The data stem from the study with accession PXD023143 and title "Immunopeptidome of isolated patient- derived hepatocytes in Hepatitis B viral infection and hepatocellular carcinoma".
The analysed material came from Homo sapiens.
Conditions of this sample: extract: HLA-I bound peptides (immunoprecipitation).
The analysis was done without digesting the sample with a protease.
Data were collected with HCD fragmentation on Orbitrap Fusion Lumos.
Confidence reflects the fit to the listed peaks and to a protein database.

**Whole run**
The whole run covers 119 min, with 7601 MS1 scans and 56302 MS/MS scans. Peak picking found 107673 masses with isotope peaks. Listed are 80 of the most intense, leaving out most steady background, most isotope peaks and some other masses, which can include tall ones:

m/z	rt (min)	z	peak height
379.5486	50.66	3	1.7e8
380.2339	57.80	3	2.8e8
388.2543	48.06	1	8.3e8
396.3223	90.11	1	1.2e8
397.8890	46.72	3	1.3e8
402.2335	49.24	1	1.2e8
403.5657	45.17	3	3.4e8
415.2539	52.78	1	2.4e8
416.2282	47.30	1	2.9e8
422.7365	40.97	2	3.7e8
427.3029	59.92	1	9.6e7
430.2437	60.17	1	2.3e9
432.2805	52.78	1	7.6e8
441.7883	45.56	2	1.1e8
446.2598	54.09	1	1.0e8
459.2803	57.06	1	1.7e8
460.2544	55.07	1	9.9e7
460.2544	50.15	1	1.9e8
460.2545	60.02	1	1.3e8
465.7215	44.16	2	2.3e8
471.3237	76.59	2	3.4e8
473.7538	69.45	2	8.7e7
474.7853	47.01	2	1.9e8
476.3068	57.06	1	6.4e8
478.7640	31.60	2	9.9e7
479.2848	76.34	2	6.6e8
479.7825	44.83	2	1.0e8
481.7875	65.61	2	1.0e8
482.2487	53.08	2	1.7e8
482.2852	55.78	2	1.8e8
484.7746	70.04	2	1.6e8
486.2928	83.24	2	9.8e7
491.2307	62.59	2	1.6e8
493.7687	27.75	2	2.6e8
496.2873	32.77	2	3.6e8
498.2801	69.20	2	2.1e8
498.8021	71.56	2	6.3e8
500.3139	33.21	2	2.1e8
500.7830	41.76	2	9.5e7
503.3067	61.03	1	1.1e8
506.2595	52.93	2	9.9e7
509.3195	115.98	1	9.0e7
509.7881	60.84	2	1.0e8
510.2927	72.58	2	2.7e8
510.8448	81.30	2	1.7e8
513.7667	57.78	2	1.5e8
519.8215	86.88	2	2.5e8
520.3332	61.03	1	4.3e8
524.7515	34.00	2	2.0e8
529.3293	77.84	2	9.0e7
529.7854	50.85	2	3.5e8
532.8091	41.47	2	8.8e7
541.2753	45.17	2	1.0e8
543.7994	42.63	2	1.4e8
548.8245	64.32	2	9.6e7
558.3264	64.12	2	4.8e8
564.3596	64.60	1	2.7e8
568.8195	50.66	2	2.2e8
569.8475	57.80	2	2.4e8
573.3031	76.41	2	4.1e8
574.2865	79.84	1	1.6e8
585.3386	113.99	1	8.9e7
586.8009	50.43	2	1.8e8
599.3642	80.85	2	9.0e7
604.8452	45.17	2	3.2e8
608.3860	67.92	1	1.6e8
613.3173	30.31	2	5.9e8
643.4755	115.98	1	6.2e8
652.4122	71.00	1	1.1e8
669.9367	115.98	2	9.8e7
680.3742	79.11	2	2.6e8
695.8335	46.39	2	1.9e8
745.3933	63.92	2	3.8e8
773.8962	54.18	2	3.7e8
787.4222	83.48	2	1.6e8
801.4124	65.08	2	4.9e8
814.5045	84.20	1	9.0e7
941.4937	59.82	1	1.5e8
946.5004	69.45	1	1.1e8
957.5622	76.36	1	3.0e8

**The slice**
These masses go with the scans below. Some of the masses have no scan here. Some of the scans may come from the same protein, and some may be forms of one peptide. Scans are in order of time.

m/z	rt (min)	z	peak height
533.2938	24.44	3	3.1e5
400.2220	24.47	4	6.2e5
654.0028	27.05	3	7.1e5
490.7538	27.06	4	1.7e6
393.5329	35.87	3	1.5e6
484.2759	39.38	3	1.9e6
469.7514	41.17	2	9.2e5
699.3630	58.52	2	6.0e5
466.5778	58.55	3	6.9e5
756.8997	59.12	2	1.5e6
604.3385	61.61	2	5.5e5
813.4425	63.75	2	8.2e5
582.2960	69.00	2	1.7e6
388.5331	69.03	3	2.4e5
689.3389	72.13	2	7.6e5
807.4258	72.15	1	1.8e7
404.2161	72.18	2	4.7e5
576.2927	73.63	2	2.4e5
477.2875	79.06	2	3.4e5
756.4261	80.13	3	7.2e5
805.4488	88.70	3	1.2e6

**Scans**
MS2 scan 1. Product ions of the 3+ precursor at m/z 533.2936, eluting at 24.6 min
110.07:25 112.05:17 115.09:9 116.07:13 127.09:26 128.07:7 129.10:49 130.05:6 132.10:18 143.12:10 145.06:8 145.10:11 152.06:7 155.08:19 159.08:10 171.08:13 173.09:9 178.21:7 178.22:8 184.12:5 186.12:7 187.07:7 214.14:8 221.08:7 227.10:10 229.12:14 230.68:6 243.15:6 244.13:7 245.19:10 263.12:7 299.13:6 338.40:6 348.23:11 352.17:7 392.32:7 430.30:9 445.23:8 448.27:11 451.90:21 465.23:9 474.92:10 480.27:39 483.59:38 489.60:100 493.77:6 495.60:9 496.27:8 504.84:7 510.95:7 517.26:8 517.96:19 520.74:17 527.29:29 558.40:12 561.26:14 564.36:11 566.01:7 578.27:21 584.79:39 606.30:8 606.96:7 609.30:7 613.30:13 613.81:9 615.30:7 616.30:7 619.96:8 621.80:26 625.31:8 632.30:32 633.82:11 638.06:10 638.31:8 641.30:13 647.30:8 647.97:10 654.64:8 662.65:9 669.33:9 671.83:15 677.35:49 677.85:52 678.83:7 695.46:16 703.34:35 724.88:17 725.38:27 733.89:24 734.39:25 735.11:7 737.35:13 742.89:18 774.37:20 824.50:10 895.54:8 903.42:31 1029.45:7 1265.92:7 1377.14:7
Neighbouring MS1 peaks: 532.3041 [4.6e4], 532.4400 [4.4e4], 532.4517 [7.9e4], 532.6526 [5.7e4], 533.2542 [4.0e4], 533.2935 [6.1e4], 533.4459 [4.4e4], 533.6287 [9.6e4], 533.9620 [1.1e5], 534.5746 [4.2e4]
Peptide call: RSESTAAAEHKGKII
Assignment confidence: high, 99%
Alternative assignments: none found
Protein: Phosphoenolpyruvate carboxykinase [GTP], mitochondrial (PCK2, Q16822)
Annotation:
- 677.85: b13^2 isotope
- 677.35: b13^2
- 584.79: b11^2
- 703.34: b7
- 632.30: b6
- 903.42: b9
- 527.29: precursor-H2O^3
- 725.38: b14-NH3^2
- 110.07: imm H
- 734.39: b14^2 isotope
- 733.89: b14^2
- 774.37: b8
- 132.10: y1
- 520.74: b10^2
- 724.88: b14-H2O^2
- 695.46: y6
- 561.26: b5
- 613.30: b12^2
- 558.40: y5
- 448.27: y8^2
- 348.23: y6^2
- 245.19: y2
- 824.50: y7
- 430.30: y4
- 895.54: y8
- 352.17: b7^2
- 244.13: int. TAA

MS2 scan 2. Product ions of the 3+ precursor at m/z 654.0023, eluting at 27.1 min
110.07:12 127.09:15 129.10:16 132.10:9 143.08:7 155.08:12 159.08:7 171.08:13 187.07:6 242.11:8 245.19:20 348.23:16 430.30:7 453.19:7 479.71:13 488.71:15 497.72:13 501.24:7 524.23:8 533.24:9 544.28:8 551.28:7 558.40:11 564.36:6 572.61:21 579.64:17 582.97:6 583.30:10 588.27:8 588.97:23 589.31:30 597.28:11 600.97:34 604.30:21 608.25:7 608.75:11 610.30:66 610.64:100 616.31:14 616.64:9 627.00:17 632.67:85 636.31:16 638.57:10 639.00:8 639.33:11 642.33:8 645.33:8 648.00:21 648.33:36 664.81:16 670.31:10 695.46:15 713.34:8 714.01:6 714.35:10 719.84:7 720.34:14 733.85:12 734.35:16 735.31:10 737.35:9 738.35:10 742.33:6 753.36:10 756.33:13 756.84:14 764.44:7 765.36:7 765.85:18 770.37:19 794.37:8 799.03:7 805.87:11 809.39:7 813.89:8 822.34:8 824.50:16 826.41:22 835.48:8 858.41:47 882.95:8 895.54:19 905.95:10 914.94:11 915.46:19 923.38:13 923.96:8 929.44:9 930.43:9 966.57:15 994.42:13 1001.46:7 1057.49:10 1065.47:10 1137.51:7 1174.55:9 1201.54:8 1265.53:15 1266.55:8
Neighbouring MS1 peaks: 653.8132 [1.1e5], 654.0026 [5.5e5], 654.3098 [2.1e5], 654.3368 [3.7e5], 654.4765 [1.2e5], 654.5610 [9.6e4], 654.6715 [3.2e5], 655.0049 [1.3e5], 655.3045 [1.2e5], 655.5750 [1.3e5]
Against scan 1, this peptide measures about 362.13 Da heavier. The peaks in common include scan 1's y1, y2, y4, y5, y6, y6^2, y7 and y8. Moved by the same mass, divided by the ion's charge: that scan's b5 to 923.38 (b9 here), b6 to 994.42 (b10 here), b7 to 1065.47 (b11 here), b7^2 to 533.24 (b11^2 here), b9 to 1265.53 (b13 here).
Peptide call: GSAM(ox)RSESTAAAEHKGKII
Assignment confidence: high, 99%
Alternative assignments: none found
Protein: Phosphoenolpyruvate carboxykinase [GTP], mitochondrial (PCK2, Q16822)
Annotation:
- 632.67: precursor-CH4SO^3
- 858.41: b17^2
- 648.33: precursor-NH3^3
- 648.00: precursor-H2O^3
- 245.19: y2
- 895.54: y8
- 765.85: b15^2
- 824.50: y7
- 348.23: y6^2
- 488.71: b10-H2O^2
- 966.57: y9
- 695.46: y6
- 1265.53: b13
- 756.84: b15-H2O^2
- 923.38: b9
- 497.72: b10^2
- 994.42: b10
- 110.07: imm H
- 558.40: y5
- 914.94: b18^2
- 905.95: b18-H2O^2
- 735.31: b7
- 1065.47: b11
- 533.24: b11^2
- 930.43: b10-CH4SO
- 132.10: y1
- 524.23: b11-H2O^2
- 1201.54: b13-CH4SO
- 794.37: b16^2
- 822.34: b8
- 430.30: y4
- 453.19: b9-H2O^2
- 1001.46: b11-CH4SO

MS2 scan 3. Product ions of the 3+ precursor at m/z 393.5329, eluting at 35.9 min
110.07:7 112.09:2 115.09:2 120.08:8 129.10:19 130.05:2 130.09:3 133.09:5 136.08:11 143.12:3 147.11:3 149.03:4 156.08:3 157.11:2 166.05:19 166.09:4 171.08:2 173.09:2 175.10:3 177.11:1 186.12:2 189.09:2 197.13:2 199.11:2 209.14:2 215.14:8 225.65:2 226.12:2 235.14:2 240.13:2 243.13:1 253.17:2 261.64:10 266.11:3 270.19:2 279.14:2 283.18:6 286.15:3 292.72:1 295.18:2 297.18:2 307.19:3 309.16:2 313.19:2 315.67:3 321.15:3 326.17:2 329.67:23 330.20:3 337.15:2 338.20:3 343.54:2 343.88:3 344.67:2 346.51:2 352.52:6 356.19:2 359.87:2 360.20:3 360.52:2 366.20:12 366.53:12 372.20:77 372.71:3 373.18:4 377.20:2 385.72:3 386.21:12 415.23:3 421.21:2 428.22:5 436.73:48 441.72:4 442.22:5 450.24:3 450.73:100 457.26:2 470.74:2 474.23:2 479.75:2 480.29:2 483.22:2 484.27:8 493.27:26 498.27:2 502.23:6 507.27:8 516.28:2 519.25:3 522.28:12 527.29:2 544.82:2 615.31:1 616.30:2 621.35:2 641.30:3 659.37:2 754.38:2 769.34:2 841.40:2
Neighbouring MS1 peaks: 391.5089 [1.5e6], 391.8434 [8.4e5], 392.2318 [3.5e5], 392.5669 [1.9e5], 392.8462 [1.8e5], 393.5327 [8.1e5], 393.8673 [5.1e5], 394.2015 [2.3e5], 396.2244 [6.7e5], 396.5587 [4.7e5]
Peptide call: RESERLELM(ox)
Assignment confidence: high, 99%
Alternative assignments: none found
Protein: Jun dimerization protein 2 (JDP2, Q8WYK2)
Annotation:
- 450.73: b7^2
- 372.20: precursor-CH4SO^3
- 329.67: b5^2
- 166.05: y1
- 386.21: b6^2
- 507.27: b8^2
- 215.14: y2-CH4SO
- 502.23: b4
- 442.22: b7-NH3^2
- 373.18: b3
- 441.72: b7-H2O^2
- 286.15: b2
- 641.30: b5-NH3
- 321.15: b5-NH3^2
- 754.38: b6-NH3
- 112.09: imm R-NH3
- 279.14: y2
- 377.20: b6-H2O^2
- 457.26: y4-CH4SO
- 498.27: b8-H2O^2
- 474.23: a4

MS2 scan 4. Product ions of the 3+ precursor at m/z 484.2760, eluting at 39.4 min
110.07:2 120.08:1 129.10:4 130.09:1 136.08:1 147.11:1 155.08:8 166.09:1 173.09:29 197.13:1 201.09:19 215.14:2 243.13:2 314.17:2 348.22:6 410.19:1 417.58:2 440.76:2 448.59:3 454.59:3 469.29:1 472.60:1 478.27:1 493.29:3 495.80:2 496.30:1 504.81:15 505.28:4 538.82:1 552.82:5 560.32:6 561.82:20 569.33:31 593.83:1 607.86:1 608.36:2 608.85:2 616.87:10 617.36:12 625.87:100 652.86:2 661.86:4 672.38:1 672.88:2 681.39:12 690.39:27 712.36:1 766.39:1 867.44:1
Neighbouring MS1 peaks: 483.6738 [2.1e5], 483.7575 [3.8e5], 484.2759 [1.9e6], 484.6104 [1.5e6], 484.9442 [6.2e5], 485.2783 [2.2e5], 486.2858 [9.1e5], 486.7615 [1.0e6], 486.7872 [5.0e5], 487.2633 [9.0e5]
Peptide call: AELEALERRVHK
Assignment confidence: high, 99%
Alternative assignments: none found
Protein: Phosphoenolpyruvate carboxykinase [GTP], mitochondrial (PCK2, Q16822)
Annotation:
- 625.87: y10^2
- 569.33: y9^2
- 173.09: a2
- 690.39: y11^2
- 201.09: b2
- 504.81: y8^2
- 617.36: y10-NH3^2
- 681.39: y11-H2O^2
- 616.87: y10-H2O^2
- 348.22: y5^2
- 560.32: y9-H2O^2
- 129.10: y1-H2O
- 243.13: int. EL
- 215.14: int. EL-CO
- 495.80: y8-H2O^2
- 110.07: imm H
- 314.17: b3
- 652.86: b11^2
- 417.58: y10^3
- 147.11: y1
- 478.27: precursor-H2O^3
- 469.29: y7^2
- 496.30: y8-NH3^2
- 130.09: y1-NH3

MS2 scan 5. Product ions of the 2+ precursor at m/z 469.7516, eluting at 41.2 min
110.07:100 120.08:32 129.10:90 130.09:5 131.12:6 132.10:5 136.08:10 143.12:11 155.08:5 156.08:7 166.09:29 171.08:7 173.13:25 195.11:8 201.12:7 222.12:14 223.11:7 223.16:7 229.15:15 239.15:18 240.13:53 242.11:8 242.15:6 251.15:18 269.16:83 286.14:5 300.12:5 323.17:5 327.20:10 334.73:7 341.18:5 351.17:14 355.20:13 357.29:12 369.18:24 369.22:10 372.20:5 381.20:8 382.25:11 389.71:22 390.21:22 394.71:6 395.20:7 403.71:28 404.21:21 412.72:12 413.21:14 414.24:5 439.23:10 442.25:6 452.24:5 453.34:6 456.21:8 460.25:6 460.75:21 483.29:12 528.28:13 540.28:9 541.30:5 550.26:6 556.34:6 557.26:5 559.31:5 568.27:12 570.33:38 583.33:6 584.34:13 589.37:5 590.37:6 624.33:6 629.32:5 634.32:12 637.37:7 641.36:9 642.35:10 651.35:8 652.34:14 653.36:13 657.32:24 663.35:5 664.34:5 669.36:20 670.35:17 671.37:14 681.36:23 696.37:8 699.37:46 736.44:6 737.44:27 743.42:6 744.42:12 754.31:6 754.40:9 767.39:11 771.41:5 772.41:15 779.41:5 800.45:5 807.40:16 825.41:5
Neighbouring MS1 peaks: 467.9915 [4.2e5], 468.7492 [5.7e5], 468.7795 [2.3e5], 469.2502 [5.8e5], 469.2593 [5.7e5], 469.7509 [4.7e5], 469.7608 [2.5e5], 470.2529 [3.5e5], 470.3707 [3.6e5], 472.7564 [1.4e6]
Peptide call: (pyro)-QKESTLHL
Assignment confidence: high, 99%
Alternative assignments: none found
Protein: Ubiquitin-ribosomal protein eL40 fusion protein (UBA52, P62987) (or a close relative)
Annotation:
- 110.07: imm H
- 269.16: y2
- 240.13: b2
- 699.37: y6
- 570.33: y5
- 369.18: b3
- 681.36: y6-H2O
- 404.21: b7^2
- 460.75: precursor-H2O^2
- 251.15: y2-H2O
- 807.40: b7
- 222.12: b2-H2O
- 652.34: b6-H2O
- 351.17: b3-H2O
- 483.29: y4
- 382.25: y3
- 439.23: int. STLH
- 456.21: b4
- 223.11: b2-NH3
- 395.20: b7-H2O^2
- 242.15: y4^2
- 132.10: y1
- 779.41: a7
- 341.18: a3
- 414.24: y7^2
- 557.26: b5

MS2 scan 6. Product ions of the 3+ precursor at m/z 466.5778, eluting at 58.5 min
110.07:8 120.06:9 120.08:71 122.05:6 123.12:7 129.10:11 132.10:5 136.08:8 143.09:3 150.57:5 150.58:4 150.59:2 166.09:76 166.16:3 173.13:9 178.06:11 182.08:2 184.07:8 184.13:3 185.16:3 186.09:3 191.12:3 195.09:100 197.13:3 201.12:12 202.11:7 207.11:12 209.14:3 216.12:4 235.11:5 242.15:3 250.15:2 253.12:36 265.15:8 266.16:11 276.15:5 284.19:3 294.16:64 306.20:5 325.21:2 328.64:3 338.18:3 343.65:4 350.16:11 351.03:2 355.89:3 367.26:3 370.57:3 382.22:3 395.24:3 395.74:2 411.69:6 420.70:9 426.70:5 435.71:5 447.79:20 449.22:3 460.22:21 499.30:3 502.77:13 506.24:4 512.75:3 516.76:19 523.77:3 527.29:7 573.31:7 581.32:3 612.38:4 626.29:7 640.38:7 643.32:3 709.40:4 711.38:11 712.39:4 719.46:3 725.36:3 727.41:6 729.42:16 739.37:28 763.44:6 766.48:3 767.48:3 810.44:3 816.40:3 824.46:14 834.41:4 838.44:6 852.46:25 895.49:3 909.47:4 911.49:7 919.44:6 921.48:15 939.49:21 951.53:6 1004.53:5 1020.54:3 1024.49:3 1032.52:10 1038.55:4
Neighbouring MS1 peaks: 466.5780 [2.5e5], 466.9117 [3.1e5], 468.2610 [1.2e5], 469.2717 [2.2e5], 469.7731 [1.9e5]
Peptide call: GHVPDQREIISF
Assignment confidence: high, 99%
Alternative assignments: none found
Protein: Phosphoenolpyruvate carboxykinase [GTP], mitochondrial (PCK2, Q16822)
Annotation:
- 195.09: b2
- 166.09: y1
- 120.08: imm F
- 294.16: b3
- 253.12: y2
- 739.37: int. PDQREI
- 460.22: b8^2
- 516.76: b9^2
- 201.12: int. IS
- 266.16: a3
- 1032.52: b9
- 173.13: int. IS-CO
- 110.07: imm H
- 527.29: int. QREI
- 573.31: b10^2
- 626.29: int. PDQRE
- 919.44: b8
- 1004.53: a9
- 235.11: y2-H2O
- 276.15: b3-H2O
- 506.24: b5
- 449.22: int. HVPD
- 197.13: int. VP

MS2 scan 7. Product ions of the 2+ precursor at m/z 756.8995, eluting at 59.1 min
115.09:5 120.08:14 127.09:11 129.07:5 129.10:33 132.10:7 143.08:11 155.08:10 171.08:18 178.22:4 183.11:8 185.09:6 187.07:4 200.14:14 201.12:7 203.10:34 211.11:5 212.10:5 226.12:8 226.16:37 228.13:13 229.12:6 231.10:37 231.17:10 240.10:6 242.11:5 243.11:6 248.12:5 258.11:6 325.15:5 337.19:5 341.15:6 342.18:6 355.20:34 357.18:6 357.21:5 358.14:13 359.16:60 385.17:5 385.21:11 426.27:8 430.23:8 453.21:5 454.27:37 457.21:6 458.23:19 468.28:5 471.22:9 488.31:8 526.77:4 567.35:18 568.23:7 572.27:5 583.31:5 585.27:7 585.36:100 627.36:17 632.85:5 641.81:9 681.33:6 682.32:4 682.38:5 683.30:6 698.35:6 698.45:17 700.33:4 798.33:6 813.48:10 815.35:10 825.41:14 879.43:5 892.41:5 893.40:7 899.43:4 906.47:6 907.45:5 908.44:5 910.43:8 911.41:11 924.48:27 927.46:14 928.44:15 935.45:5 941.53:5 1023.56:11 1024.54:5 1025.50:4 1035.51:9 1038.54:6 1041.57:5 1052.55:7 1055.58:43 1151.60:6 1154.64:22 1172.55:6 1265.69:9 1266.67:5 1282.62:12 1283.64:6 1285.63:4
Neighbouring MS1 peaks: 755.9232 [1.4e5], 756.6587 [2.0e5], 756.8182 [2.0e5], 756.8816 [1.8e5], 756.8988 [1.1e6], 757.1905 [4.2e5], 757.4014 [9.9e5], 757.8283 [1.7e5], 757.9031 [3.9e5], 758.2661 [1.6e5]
Peptide call: TEQVNQDLPKEVL
Assignment confidence: high, 99%
Alternative assignments: none found
Protein: Phosphoenolpyruvate carboxykinase [GTP], mitochondrial (PCK2, Q16822)
Annotation:
- 585.36: y5
- 359.16: b3
- 1055.58: y9
- 454.27: int. DLPK
- 226.16: int. PK
- 231.10: b2
- 203.10: a2
- 355.20: int. PKE
- 1154.64: y10
- 458.23: b4
- 567.35: y5-H2O
- 698.45: y6
- 928.44: b8
- 200.14: int. QV-CO
- 228.13: int. QV
- 358.14: int. NQD
- 911.41: b8-NH3
- 813.48: y7
- 815.35: b7
- 231.17: y2
- 641.81: b11^2
- 471.22: int. EQVN
- 430.23: a4
- 910.43: b8-H2O
- 488.31: y4
- 132.10: y1
- 201.12: int. DL-CO
- 683.30: b6-NH3
- 342.18: int. QVN
- 341.15: b3-H2O
- 457.21: int. VNQD
- 258.11: int. EQ
- 798.33: b7-NH3
- 243.11: int. NQ
- 357.18: int. EQV
- 240.10: int. EQ-H2O
- 1038.54: y9-NH3
- 229.12: int. DL
- 572.27: b5
- 632.85: y11-H2O^2
- 468.28: int. LPKE
- 337.19: int. PKE-H2O
- 941.53: y8
- 357.21: int. KEV
- 682.32: b6-H2O
- 700.33: b6
- 1025.50: b9

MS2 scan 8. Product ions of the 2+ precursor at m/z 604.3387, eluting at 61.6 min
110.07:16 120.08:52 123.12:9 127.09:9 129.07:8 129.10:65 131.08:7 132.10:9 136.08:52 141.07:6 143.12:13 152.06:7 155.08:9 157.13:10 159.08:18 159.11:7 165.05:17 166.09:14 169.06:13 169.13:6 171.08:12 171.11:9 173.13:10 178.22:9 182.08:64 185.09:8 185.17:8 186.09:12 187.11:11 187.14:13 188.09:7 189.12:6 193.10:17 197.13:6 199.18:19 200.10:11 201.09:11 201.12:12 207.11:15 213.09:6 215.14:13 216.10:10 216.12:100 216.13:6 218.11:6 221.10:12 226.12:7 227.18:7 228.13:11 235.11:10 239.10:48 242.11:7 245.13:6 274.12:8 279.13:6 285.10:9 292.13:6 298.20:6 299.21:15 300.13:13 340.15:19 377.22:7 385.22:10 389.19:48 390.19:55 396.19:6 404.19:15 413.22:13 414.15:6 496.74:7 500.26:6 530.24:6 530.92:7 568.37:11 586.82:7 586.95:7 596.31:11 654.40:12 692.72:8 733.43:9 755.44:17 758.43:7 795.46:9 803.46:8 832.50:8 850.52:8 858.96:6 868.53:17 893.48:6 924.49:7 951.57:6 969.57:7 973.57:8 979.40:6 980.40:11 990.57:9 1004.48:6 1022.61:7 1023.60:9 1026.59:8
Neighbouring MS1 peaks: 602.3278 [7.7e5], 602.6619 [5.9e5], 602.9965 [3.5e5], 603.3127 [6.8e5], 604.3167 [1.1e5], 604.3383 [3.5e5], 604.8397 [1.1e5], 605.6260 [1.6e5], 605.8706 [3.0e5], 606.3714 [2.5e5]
Peptide call: GQNLKITITGY
Assignment confidence: high, 99%
Alternative assignments: none found
Protein: BOS complex subunit NOMO1 (NOMO1, Q15155) (or a close relative)
Annotation:
- 182.08: y1
- 136.08: imm Y
- 239.10: y2
- 340.15: y3
- 755.44: b7
- 868.53: b8
- 413.22: b4
- 169.06: b2-NH3
- 300.13: b3
- 186.09: b2
- 654.40: b6
- 385.22: a4
- 795.46: y7
- 1026.59: b10
- 850.52: b8-H2O
- 969.57: b9
- 396.19: b4-NH3
- 951.57: b9-H2O

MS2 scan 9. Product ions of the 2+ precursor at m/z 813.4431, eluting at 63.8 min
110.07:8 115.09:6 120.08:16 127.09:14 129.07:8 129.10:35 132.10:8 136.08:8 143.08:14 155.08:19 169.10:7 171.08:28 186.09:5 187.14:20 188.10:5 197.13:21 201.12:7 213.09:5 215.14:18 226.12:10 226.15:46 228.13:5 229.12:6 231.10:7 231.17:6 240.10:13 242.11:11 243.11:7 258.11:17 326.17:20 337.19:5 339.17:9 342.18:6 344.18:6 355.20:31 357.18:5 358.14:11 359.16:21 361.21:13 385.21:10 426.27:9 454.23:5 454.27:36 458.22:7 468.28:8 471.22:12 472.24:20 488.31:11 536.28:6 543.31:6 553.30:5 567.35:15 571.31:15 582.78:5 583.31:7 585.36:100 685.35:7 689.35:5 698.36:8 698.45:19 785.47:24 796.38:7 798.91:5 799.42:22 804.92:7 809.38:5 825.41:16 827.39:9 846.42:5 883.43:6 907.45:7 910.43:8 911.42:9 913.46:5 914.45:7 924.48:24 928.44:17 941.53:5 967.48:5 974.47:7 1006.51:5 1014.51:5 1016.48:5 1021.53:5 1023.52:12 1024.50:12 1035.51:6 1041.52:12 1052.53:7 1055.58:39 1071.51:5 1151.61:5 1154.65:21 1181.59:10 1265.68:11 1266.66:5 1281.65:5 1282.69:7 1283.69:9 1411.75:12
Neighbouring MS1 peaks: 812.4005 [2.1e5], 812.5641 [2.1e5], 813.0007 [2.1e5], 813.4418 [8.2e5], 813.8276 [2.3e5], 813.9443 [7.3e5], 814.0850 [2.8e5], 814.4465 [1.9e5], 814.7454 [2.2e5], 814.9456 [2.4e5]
Against scan 7, this peptide measures about 113.09 Da heavier. The peaks in common include scan 7's y1, y2, y4, y5, y6, y8, y9 and y10. Shifted by that mass: that scan's b2 to 344.18 (b3 here), b3 to 472.24 (b4 here), b4 to 571.31 (b5 here), b5 to 685.35 (b6 here), b7 to 928.44 (b8 here).
Peptide call: LTEQVNQDLPKEVL
Assignment confidence: high, 99%
Alternative assignments: none found
Protein: Phosphoenolpyruvate carboxykinase [GTP], mitochondrial (PCK2, Q16822)
Annotation:
- 585.36: y5
- 226.15: int. PK
- 1055.58: y9
- 454.27: int. DLPK
- 355.20: int. PKE
- 197.13: b2-H2O
- 1154.65: y10
- 359.16: int. TEQ
- 326.17: b3-H2O
- 472.24: b4
- 187.14: a2
- 698.45: y6
- 215.14: b2
- 928.44: b8
- 258.11: int. EQ
- 571.31: b5
- 567.35: y5-H2O
- 240.10: int. EQ-H2O
- 1024.50: b9-NH3
- 1023.52: b9-H2O
- 1041.52: b9
- 1411.75: y12
- 471.22: int. EQVN
- 488.31: y4
- 1265.68: y11-NH3
- 358.14: int. NQD
- 911.42: b8-NH3
- 339.17: int. EQV-H2O
- 1283.69: y11 isotope
- 468.28: int. LPKE
- 910.43: b8-H2O
- 132.10: y1
- 698.36: b12^2
- 458.22: int. TEQV
- 231.10: int. TE
- 1282.69: y11
- 796.38: b7-NH3
- 201.12: int. DL-CO
- 685.35: b6
- 243.11: int. NQ
- 344.18: b3
- 543.31: a5
- 342.18: int. QVN
- 229.12: int. DL
- 231.17: y2
- 357.18: int. EQV
- 1266.66: b11
- 553.30: b5-H2O
- 454.23: b4-H2O
- 228.13: int. QV
- 689.35: b12-H2O^2
- 941.53: y8
- 213.09: int. TE-H2O
- 337.19: int. PKE-H2O

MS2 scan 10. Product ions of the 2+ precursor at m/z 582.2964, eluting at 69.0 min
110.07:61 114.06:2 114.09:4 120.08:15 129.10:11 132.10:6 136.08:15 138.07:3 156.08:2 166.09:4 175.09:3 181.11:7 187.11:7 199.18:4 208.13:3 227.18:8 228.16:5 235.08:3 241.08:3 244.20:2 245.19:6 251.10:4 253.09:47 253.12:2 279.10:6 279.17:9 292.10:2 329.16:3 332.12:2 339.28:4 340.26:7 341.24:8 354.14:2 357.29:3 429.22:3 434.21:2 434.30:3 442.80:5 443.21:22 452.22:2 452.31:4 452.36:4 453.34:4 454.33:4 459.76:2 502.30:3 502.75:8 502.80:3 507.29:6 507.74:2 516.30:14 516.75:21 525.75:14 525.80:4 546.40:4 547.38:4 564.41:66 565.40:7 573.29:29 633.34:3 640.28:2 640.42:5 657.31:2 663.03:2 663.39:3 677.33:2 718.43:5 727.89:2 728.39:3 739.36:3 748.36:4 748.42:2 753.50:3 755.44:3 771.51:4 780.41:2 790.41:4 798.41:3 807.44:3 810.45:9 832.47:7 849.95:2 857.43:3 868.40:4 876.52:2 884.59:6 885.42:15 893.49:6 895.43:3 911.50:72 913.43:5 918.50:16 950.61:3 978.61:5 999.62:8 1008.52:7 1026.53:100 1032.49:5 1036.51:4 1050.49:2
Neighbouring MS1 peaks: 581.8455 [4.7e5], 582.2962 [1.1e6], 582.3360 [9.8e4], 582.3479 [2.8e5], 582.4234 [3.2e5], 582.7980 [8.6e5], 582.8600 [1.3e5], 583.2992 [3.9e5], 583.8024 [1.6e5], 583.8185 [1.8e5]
Peptide call: HDTFRVEFL
Assignment confidence: high, 99%
Alternative assignments: none found
Protein: ER lumen protein-retaining receptor 2 (KDELR2, P33947) (or a close relative)
Annotation:
- 1026.53: y8
- 911.50: y7
- 110.07: imm H
- 253.09: b2
- 573.29: precursor-H2O^2
- 443.21: b7^2
- 516.75: b8^2
- 885.42: b7
- 120.08: imm F
- 279.17: y2
- 810.45: y6
- 1008.52: y8-H2O
- 893.49: y7-H2O
- 132.10: y1
- 1032.49: b8
- 868.40: b7-NH3
- 114.09: y1-H2O
- 329.16: b5^2
- 663.39: y5
- 857.43: a7
- 739.36: b6-NH3
- 235.08: b2-H2O
- 657.31: b5
- 354.14: b3
- 640.28: b5-NH3
- 507.74: b8-H2O^2
- 434.21: b7-H2O^2
Likely co-fragmented peptide: YDLERIKLL [z=2] - y2 245.19, b2 279.10, b5 677.33, y6 771.51, b6 790.41, y7 884.59, b7 918.50, y8 999.62

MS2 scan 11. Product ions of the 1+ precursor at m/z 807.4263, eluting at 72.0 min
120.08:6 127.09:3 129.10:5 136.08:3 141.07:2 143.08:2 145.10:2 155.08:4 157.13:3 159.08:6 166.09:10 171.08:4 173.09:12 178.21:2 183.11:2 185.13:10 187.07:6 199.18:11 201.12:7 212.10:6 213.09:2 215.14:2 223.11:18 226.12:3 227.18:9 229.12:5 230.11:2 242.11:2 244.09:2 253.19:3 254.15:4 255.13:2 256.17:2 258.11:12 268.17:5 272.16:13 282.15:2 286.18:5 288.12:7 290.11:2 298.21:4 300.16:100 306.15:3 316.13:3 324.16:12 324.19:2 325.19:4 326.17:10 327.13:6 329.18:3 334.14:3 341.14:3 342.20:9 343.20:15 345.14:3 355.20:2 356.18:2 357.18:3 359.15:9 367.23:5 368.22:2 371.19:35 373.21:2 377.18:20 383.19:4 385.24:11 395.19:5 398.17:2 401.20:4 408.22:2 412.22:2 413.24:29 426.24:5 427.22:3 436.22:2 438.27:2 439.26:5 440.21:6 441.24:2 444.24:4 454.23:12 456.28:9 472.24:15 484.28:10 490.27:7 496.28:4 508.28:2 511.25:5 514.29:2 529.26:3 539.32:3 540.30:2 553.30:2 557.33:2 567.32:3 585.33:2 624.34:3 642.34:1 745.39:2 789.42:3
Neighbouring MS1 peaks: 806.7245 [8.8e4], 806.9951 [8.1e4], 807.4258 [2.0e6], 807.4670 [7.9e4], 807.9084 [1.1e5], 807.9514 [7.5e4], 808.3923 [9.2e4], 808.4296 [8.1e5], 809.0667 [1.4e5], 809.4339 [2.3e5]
Peptide call: ADIIATGF
Assignment confidence: high, 99%
Alternative assignments: none found
Protein: BOS complex subunit NOMO1 (NOMO1, Q15155)
Annotation:
- 300.16: b3
- 413.24: b4
- 377.18: y4-H2O
- 223.11: y2
- 343.20: int. IATG
- 272.16: a3
- 324.16: y3
- 385.24: a4
- 166.09: y1
- 484.28: b5
- 456.28: a5
- 342.20: int. DII
- 490.27: y5-H2O
- 212.10: int. ATG-H2O
- 120.08: imm F
- 187.07: b2
- 159.08: a2
- 286.18: int. IAT
- 268.17: int. IAT-H2O
- 395.19: y4
- 298.21: int. IIA
- 789.42: precursor-H2O
- 567.32: b6-H2O
- 624.34: b7-H2O
- 306.15: y3-H2O
- 585.33: b6
- 557.33: a6
- 230.11: int. ATG
- 508.28: y5
- 642.34: b7

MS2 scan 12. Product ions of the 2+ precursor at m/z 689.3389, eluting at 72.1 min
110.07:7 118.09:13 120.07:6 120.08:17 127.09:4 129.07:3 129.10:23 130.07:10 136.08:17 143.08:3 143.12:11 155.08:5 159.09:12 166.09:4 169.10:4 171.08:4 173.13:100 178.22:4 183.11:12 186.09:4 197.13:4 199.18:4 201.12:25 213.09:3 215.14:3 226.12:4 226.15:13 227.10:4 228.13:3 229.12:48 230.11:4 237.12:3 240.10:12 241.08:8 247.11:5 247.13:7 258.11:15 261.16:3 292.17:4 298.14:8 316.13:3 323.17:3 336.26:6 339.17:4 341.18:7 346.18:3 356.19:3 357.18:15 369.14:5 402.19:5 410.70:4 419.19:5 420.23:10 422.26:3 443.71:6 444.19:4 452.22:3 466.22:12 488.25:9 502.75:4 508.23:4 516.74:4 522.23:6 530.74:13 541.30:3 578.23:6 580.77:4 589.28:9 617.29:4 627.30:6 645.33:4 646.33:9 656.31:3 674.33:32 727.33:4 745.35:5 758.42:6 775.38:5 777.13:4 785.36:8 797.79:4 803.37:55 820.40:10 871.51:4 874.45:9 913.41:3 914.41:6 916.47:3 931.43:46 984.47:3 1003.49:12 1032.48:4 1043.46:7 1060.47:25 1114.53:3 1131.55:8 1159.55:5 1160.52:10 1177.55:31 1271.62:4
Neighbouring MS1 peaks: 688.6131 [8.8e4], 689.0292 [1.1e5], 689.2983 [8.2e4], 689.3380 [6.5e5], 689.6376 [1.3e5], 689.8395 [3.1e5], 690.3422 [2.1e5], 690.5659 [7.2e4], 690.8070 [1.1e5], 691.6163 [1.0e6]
Peptide call: SLPKDFWEQEV
Assignment confidence: high, 99%
Alternative assignments: none found
Protein: Phosphoenolpyruvate carboxykinase [GTP], mitochondrial (PCK2, Q16822)
Annotation:
- 173.13: a2
- 803.37: int. PKDFWE
- 229.12: y2-H2O
- 674.33: int. PKDFW
- 1177.55: y9
- 201.12: b2
- 120.08: imm F
- 357.18: y3-H2O
- 118.09: y1
- 1003.49: b8
- 183.11: b2-H2O
- 159.09: imm W
- 1160.52: y9-NH3
- 874.45: b7
- 589.28: y9^2
- 488.25: int. PKDF
- 1131.55: b9
- 341.18: int. PKD
- 247.13: y2
- 578.23: int. DFWE
- 1159.55: y9-H2O
- 580.77: y9-NH3^2
- 444.19: int. WEQ
- 1114.53: b9-NH3
- 541.30: b5

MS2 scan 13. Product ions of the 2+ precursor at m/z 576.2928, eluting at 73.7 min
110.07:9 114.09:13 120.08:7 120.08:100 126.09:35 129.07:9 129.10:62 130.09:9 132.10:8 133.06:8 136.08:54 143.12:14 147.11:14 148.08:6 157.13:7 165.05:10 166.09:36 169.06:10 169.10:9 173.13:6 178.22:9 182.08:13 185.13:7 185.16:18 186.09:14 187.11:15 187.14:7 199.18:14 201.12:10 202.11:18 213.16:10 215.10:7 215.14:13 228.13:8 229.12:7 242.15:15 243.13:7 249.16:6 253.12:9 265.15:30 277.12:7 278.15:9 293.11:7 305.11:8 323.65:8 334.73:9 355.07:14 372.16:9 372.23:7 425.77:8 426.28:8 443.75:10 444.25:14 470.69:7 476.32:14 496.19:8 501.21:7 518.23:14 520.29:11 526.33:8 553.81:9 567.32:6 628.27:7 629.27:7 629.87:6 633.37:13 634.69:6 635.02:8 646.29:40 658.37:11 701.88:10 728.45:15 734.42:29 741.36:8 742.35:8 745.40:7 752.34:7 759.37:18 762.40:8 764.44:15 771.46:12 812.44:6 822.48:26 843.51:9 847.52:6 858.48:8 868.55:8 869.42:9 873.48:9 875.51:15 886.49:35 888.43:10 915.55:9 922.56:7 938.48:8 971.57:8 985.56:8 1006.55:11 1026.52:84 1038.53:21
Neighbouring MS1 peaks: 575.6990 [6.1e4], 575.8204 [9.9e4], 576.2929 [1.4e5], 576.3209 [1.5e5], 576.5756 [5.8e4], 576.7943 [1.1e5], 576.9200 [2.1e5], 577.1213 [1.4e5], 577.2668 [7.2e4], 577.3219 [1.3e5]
Peptide call: QM(ox)IEQIQFV
Assignment confidence: fairly high, 95%
Alternative assignments: none found
Protein: Hepatocyte nuclear factor 4-gamma (HNF4G, Q14541)
Annotation:
- 120.08: imm F
- 646.29: b5
- 265.15: y2
- 759.37: b6
- 518.23: b4
- 869.42: b7-H2O
- 372.16: b3-NH3
- 858.48: y7-H2O
- 741.36: b6-H2O
- 742.35: b6-NH3
- 629.27: b5-NH3
- 628.27: b5-H2O
- 745.40: y6-H2O
- 501.21: b4-NH3

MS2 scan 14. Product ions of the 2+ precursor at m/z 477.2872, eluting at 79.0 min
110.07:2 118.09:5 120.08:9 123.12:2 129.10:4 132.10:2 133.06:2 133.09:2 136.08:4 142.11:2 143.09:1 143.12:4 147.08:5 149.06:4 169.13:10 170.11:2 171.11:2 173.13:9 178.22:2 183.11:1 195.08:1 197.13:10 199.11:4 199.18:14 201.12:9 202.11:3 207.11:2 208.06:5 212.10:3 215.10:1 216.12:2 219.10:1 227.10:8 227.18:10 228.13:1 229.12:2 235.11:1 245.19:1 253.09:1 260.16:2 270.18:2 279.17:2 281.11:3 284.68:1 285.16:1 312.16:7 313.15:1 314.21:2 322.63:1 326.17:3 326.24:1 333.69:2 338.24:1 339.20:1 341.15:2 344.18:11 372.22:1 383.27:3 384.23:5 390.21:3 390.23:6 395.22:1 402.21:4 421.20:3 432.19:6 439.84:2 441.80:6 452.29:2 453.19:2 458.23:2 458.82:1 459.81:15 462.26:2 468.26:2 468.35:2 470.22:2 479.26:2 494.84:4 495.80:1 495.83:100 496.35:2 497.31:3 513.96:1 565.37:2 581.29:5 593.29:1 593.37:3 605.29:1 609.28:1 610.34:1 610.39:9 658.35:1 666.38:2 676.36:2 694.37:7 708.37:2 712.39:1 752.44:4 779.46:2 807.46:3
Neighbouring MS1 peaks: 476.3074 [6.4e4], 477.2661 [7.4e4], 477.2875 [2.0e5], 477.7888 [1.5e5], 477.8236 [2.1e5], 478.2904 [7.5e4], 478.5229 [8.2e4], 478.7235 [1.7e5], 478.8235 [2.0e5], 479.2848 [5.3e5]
Peptide call: LLVGLNPEV
Assignment confidence: high, 99%
Alternative assignments: none found
Protein: Transmembrane protein 220 (TMEM220, Q6QAJ8)
Annotation:
- 199.18: a2
- 344.18: y3
- 227.18: b2
- 610.39: b6
- 118.09: y1
- 326.17: y3-H2O
- 593.37: b6-NH3
- 383.27: b4
- 229.12: y2-H2O
- 458.23: y4
- 496.35: b5
- 468.35: a5
- 326.24: b3

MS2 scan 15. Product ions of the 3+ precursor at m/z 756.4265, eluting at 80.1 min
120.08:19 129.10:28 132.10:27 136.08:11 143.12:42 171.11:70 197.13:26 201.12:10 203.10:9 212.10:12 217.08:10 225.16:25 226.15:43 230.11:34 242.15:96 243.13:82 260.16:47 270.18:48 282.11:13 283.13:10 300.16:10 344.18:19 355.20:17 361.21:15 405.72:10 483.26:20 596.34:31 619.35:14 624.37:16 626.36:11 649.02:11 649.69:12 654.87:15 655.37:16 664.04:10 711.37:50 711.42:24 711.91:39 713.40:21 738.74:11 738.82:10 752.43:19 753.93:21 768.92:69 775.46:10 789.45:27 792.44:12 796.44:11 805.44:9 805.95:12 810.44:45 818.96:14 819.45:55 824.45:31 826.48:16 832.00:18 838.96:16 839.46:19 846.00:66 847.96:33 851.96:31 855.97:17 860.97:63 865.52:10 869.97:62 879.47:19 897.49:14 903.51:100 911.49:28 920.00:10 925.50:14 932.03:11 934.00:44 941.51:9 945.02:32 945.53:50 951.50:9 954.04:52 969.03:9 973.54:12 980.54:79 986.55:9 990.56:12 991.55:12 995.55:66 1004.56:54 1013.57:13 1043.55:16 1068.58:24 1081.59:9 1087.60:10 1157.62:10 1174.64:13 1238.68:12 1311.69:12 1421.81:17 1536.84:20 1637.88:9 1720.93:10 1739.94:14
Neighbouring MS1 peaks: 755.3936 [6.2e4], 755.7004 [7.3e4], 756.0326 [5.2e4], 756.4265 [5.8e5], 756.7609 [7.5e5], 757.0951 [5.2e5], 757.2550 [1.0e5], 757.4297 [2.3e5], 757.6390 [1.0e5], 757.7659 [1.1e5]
Peptide call: GLVPKEGALDLSGLRAIDTTQL
Assignment confidence: high, 99%
Alternative assignments: none found
Protein: Phosphoenolpyruvate carboxykinase [GTP], mitochondrial (PCK2, Q16822)
Annotation:
- 903.51: b18^2
- 242.15: y2-H2O
- 243.13: y2-NH3
- 980.54: b10
- 171.11: b2
- 846.00: b17^2
- 995.55: b20-H2O^2
- 1004.56: b20^2
- 954.04: b19^2
- 945.53: b19-NH3^2
- 270.18: b3
- 260.16: y2
- 226.15: int. PK
- 143.12: a2
- 230.11: int. TQ
- 945.02: b19-H2O^2
- 596.34: int. PKEGAL
- 789.45: b16^2
- 132.10: y1
- 197.13: int. VP
- 1068.58: b21^2
- 753.93: b15^2
- 483.26: int. PKEGA
- 344.18: y3-NH3
- 752.43: b8
- 355.20: int. PKE
- 624.37: b6
- 361.21: y3
- 619.35: b13^2
- 1013.57: y9-NH3
- 1174.64: y11
- 212.10: int. TQ-H2O
- 1087.60: y10
- 1157.62: y11-NH3
- 300.16: int. ALD
- 217.08: int. DT
- 865.52: b9
- 201.12: int. LS
- 203.10: int. TT

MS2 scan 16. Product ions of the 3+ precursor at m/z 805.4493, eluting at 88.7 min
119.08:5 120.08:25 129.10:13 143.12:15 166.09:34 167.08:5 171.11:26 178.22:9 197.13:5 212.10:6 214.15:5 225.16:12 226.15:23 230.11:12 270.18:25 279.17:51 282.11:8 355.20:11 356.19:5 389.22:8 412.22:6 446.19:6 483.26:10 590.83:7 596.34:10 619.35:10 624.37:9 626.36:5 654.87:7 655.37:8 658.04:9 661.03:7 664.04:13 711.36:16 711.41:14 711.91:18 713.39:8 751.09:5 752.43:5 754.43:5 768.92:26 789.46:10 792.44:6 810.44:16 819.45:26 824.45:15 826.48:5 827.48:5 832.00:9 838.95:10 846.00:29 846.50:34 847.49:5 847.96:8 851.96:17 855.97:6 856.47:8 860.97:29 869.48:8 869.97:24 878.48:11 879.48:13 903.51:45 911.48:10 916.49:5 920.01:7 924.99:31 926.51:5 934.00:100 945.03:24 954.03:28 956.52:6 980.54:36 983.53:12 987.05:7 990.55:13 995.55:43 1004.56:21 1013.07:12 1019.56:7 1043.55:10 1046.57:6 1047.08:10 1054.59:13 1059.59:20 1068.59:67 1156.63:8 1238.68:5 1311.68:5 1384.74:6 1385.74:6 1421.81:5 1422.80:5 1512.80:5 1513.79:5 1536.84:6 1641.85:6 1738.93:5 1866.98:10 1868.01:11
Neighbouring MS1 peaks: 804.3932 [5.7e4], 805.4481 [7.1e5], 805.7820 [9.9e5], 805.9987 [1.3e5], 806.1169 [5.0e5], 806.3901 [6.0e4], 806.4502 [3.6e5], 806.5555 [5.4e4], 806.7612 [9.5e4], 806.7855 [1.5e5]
Against scan 15, the neutral mass is about 147.07 Da heavier. Shared peaks include that scan's b10, b13^2, b16^2, b17^2, b18^2, b19^2, b20^2 and b21^2. Moved by the same mass: that scan's y1 to 279.17 (y2 here).
Peptide call: GLVPKEGALDLSGLRAIDTTQLF
Assignment confidence: high, 99%
Alternative assignments: none found
Protein: Phosphoenolpyruvate carboxykinase [GTP], mitochondrial (PCK2, Q16822)
Annotation:
- 1068.59: b21^2
- 279.17: y2
- 903.51: b18^2
- 995.55: b20-H2O^2
- 980.54: b10
- 166.09: y1
- 846.50: b17^2 isotope
- 846.00: b17^2
- 954.03: b19^2
- 171.11: b2
- 270.18: b3
- 120.08: imm F
- 945.03: b19-H2O^2
- 1004.56: b20^2
- 1059.59: b21-H2O^2
- 143.12: a2
- 355.20: int. PKE
- 789.46: b16^2
- 483.26: int. PKEGA
- 596.34: int. PKEGAL
- 619.35: b13^2
- 624.37: b6
- 389.22: y3-H2O
- 590.83: b12^2
- 446.19: int. DTTQ
- 1046.57: y9-H2O
- 412.22: int. PKEG
- 752.43: b8

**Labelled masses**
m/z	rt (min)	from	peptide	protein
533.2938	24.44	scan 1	RSESTAAAEHKGKII	PCK2
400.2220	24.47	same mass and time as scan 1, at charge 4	RSESTAAAEHKGKII	PCK2
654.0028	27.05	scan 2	GSAM(ox)RSESTAAAEHKGKII	PCK2
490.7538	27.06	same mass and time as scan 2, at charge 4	GSAM(ox)RSESTAAAEHKGKII	PCK2
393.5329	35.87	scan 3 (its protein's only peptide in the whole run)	RESERLELM(ox)	JDP2 (rests on one peptide)
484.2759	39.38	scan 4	AELEALERRVHK	PCK2
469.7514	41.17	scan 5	(pyro)-QKESTLHL	UBA52 (or a close relative)
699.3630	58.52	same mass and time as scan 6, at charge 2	GHVPDQREIISF	PCK2
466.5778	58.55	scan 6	GHVPDQREIISF	PCK2
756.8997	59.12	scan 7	TEQVNQDLPKEVL	PCK2
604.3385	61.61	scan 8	GQNLKITITGY	NOMO1 (or a close relative)
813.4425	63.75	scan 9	LTEQVNQDLPKEVL	PCK2
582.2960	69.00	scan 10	HDTFRVEFL	KDELR2 (or a close relative)
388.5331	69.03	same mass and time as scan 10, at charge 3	HDTFRVEFL	KDELR2 (or a close relative)
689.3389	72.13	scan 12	SLPKDFWEQEV	PCK2
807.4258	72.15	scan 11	ADIIATGF	NOMO1
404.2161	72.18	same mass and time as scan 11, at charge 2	ADIIATGF	NOMO1
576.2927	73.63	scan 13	QM(ox)IEQIQFV	HNF4G
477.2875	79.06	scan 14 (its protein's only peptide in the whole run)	LLVGLNPEV	TMEM220 (rests on one peptide)
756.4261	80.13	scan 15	GLVPKEGALDLSGLRAIDTTQL	PCK2
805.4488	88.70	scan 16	GLVPKEGALDLSGLRAIDTTQLF	PCK2

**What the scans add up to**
- Scans 1, 2, 4, 6, 7, 9, 12, 15 and 16: 9 peptides of Phosphoenolpyruvate carboxykinase [GTP], mitochondrial (PCK2, Q16822). These scans cover residues 238-249, 475-493, 574-607 and 614-639 of its 640 residues.
- Scans 8 and 11: 2 peptides of BOS complex subunit NOMO1 (NOMO1, Q15155). These scans cover residues 401-408 and 947-957 of its 1222 residues. 1 of the peptides could also come from a close relative.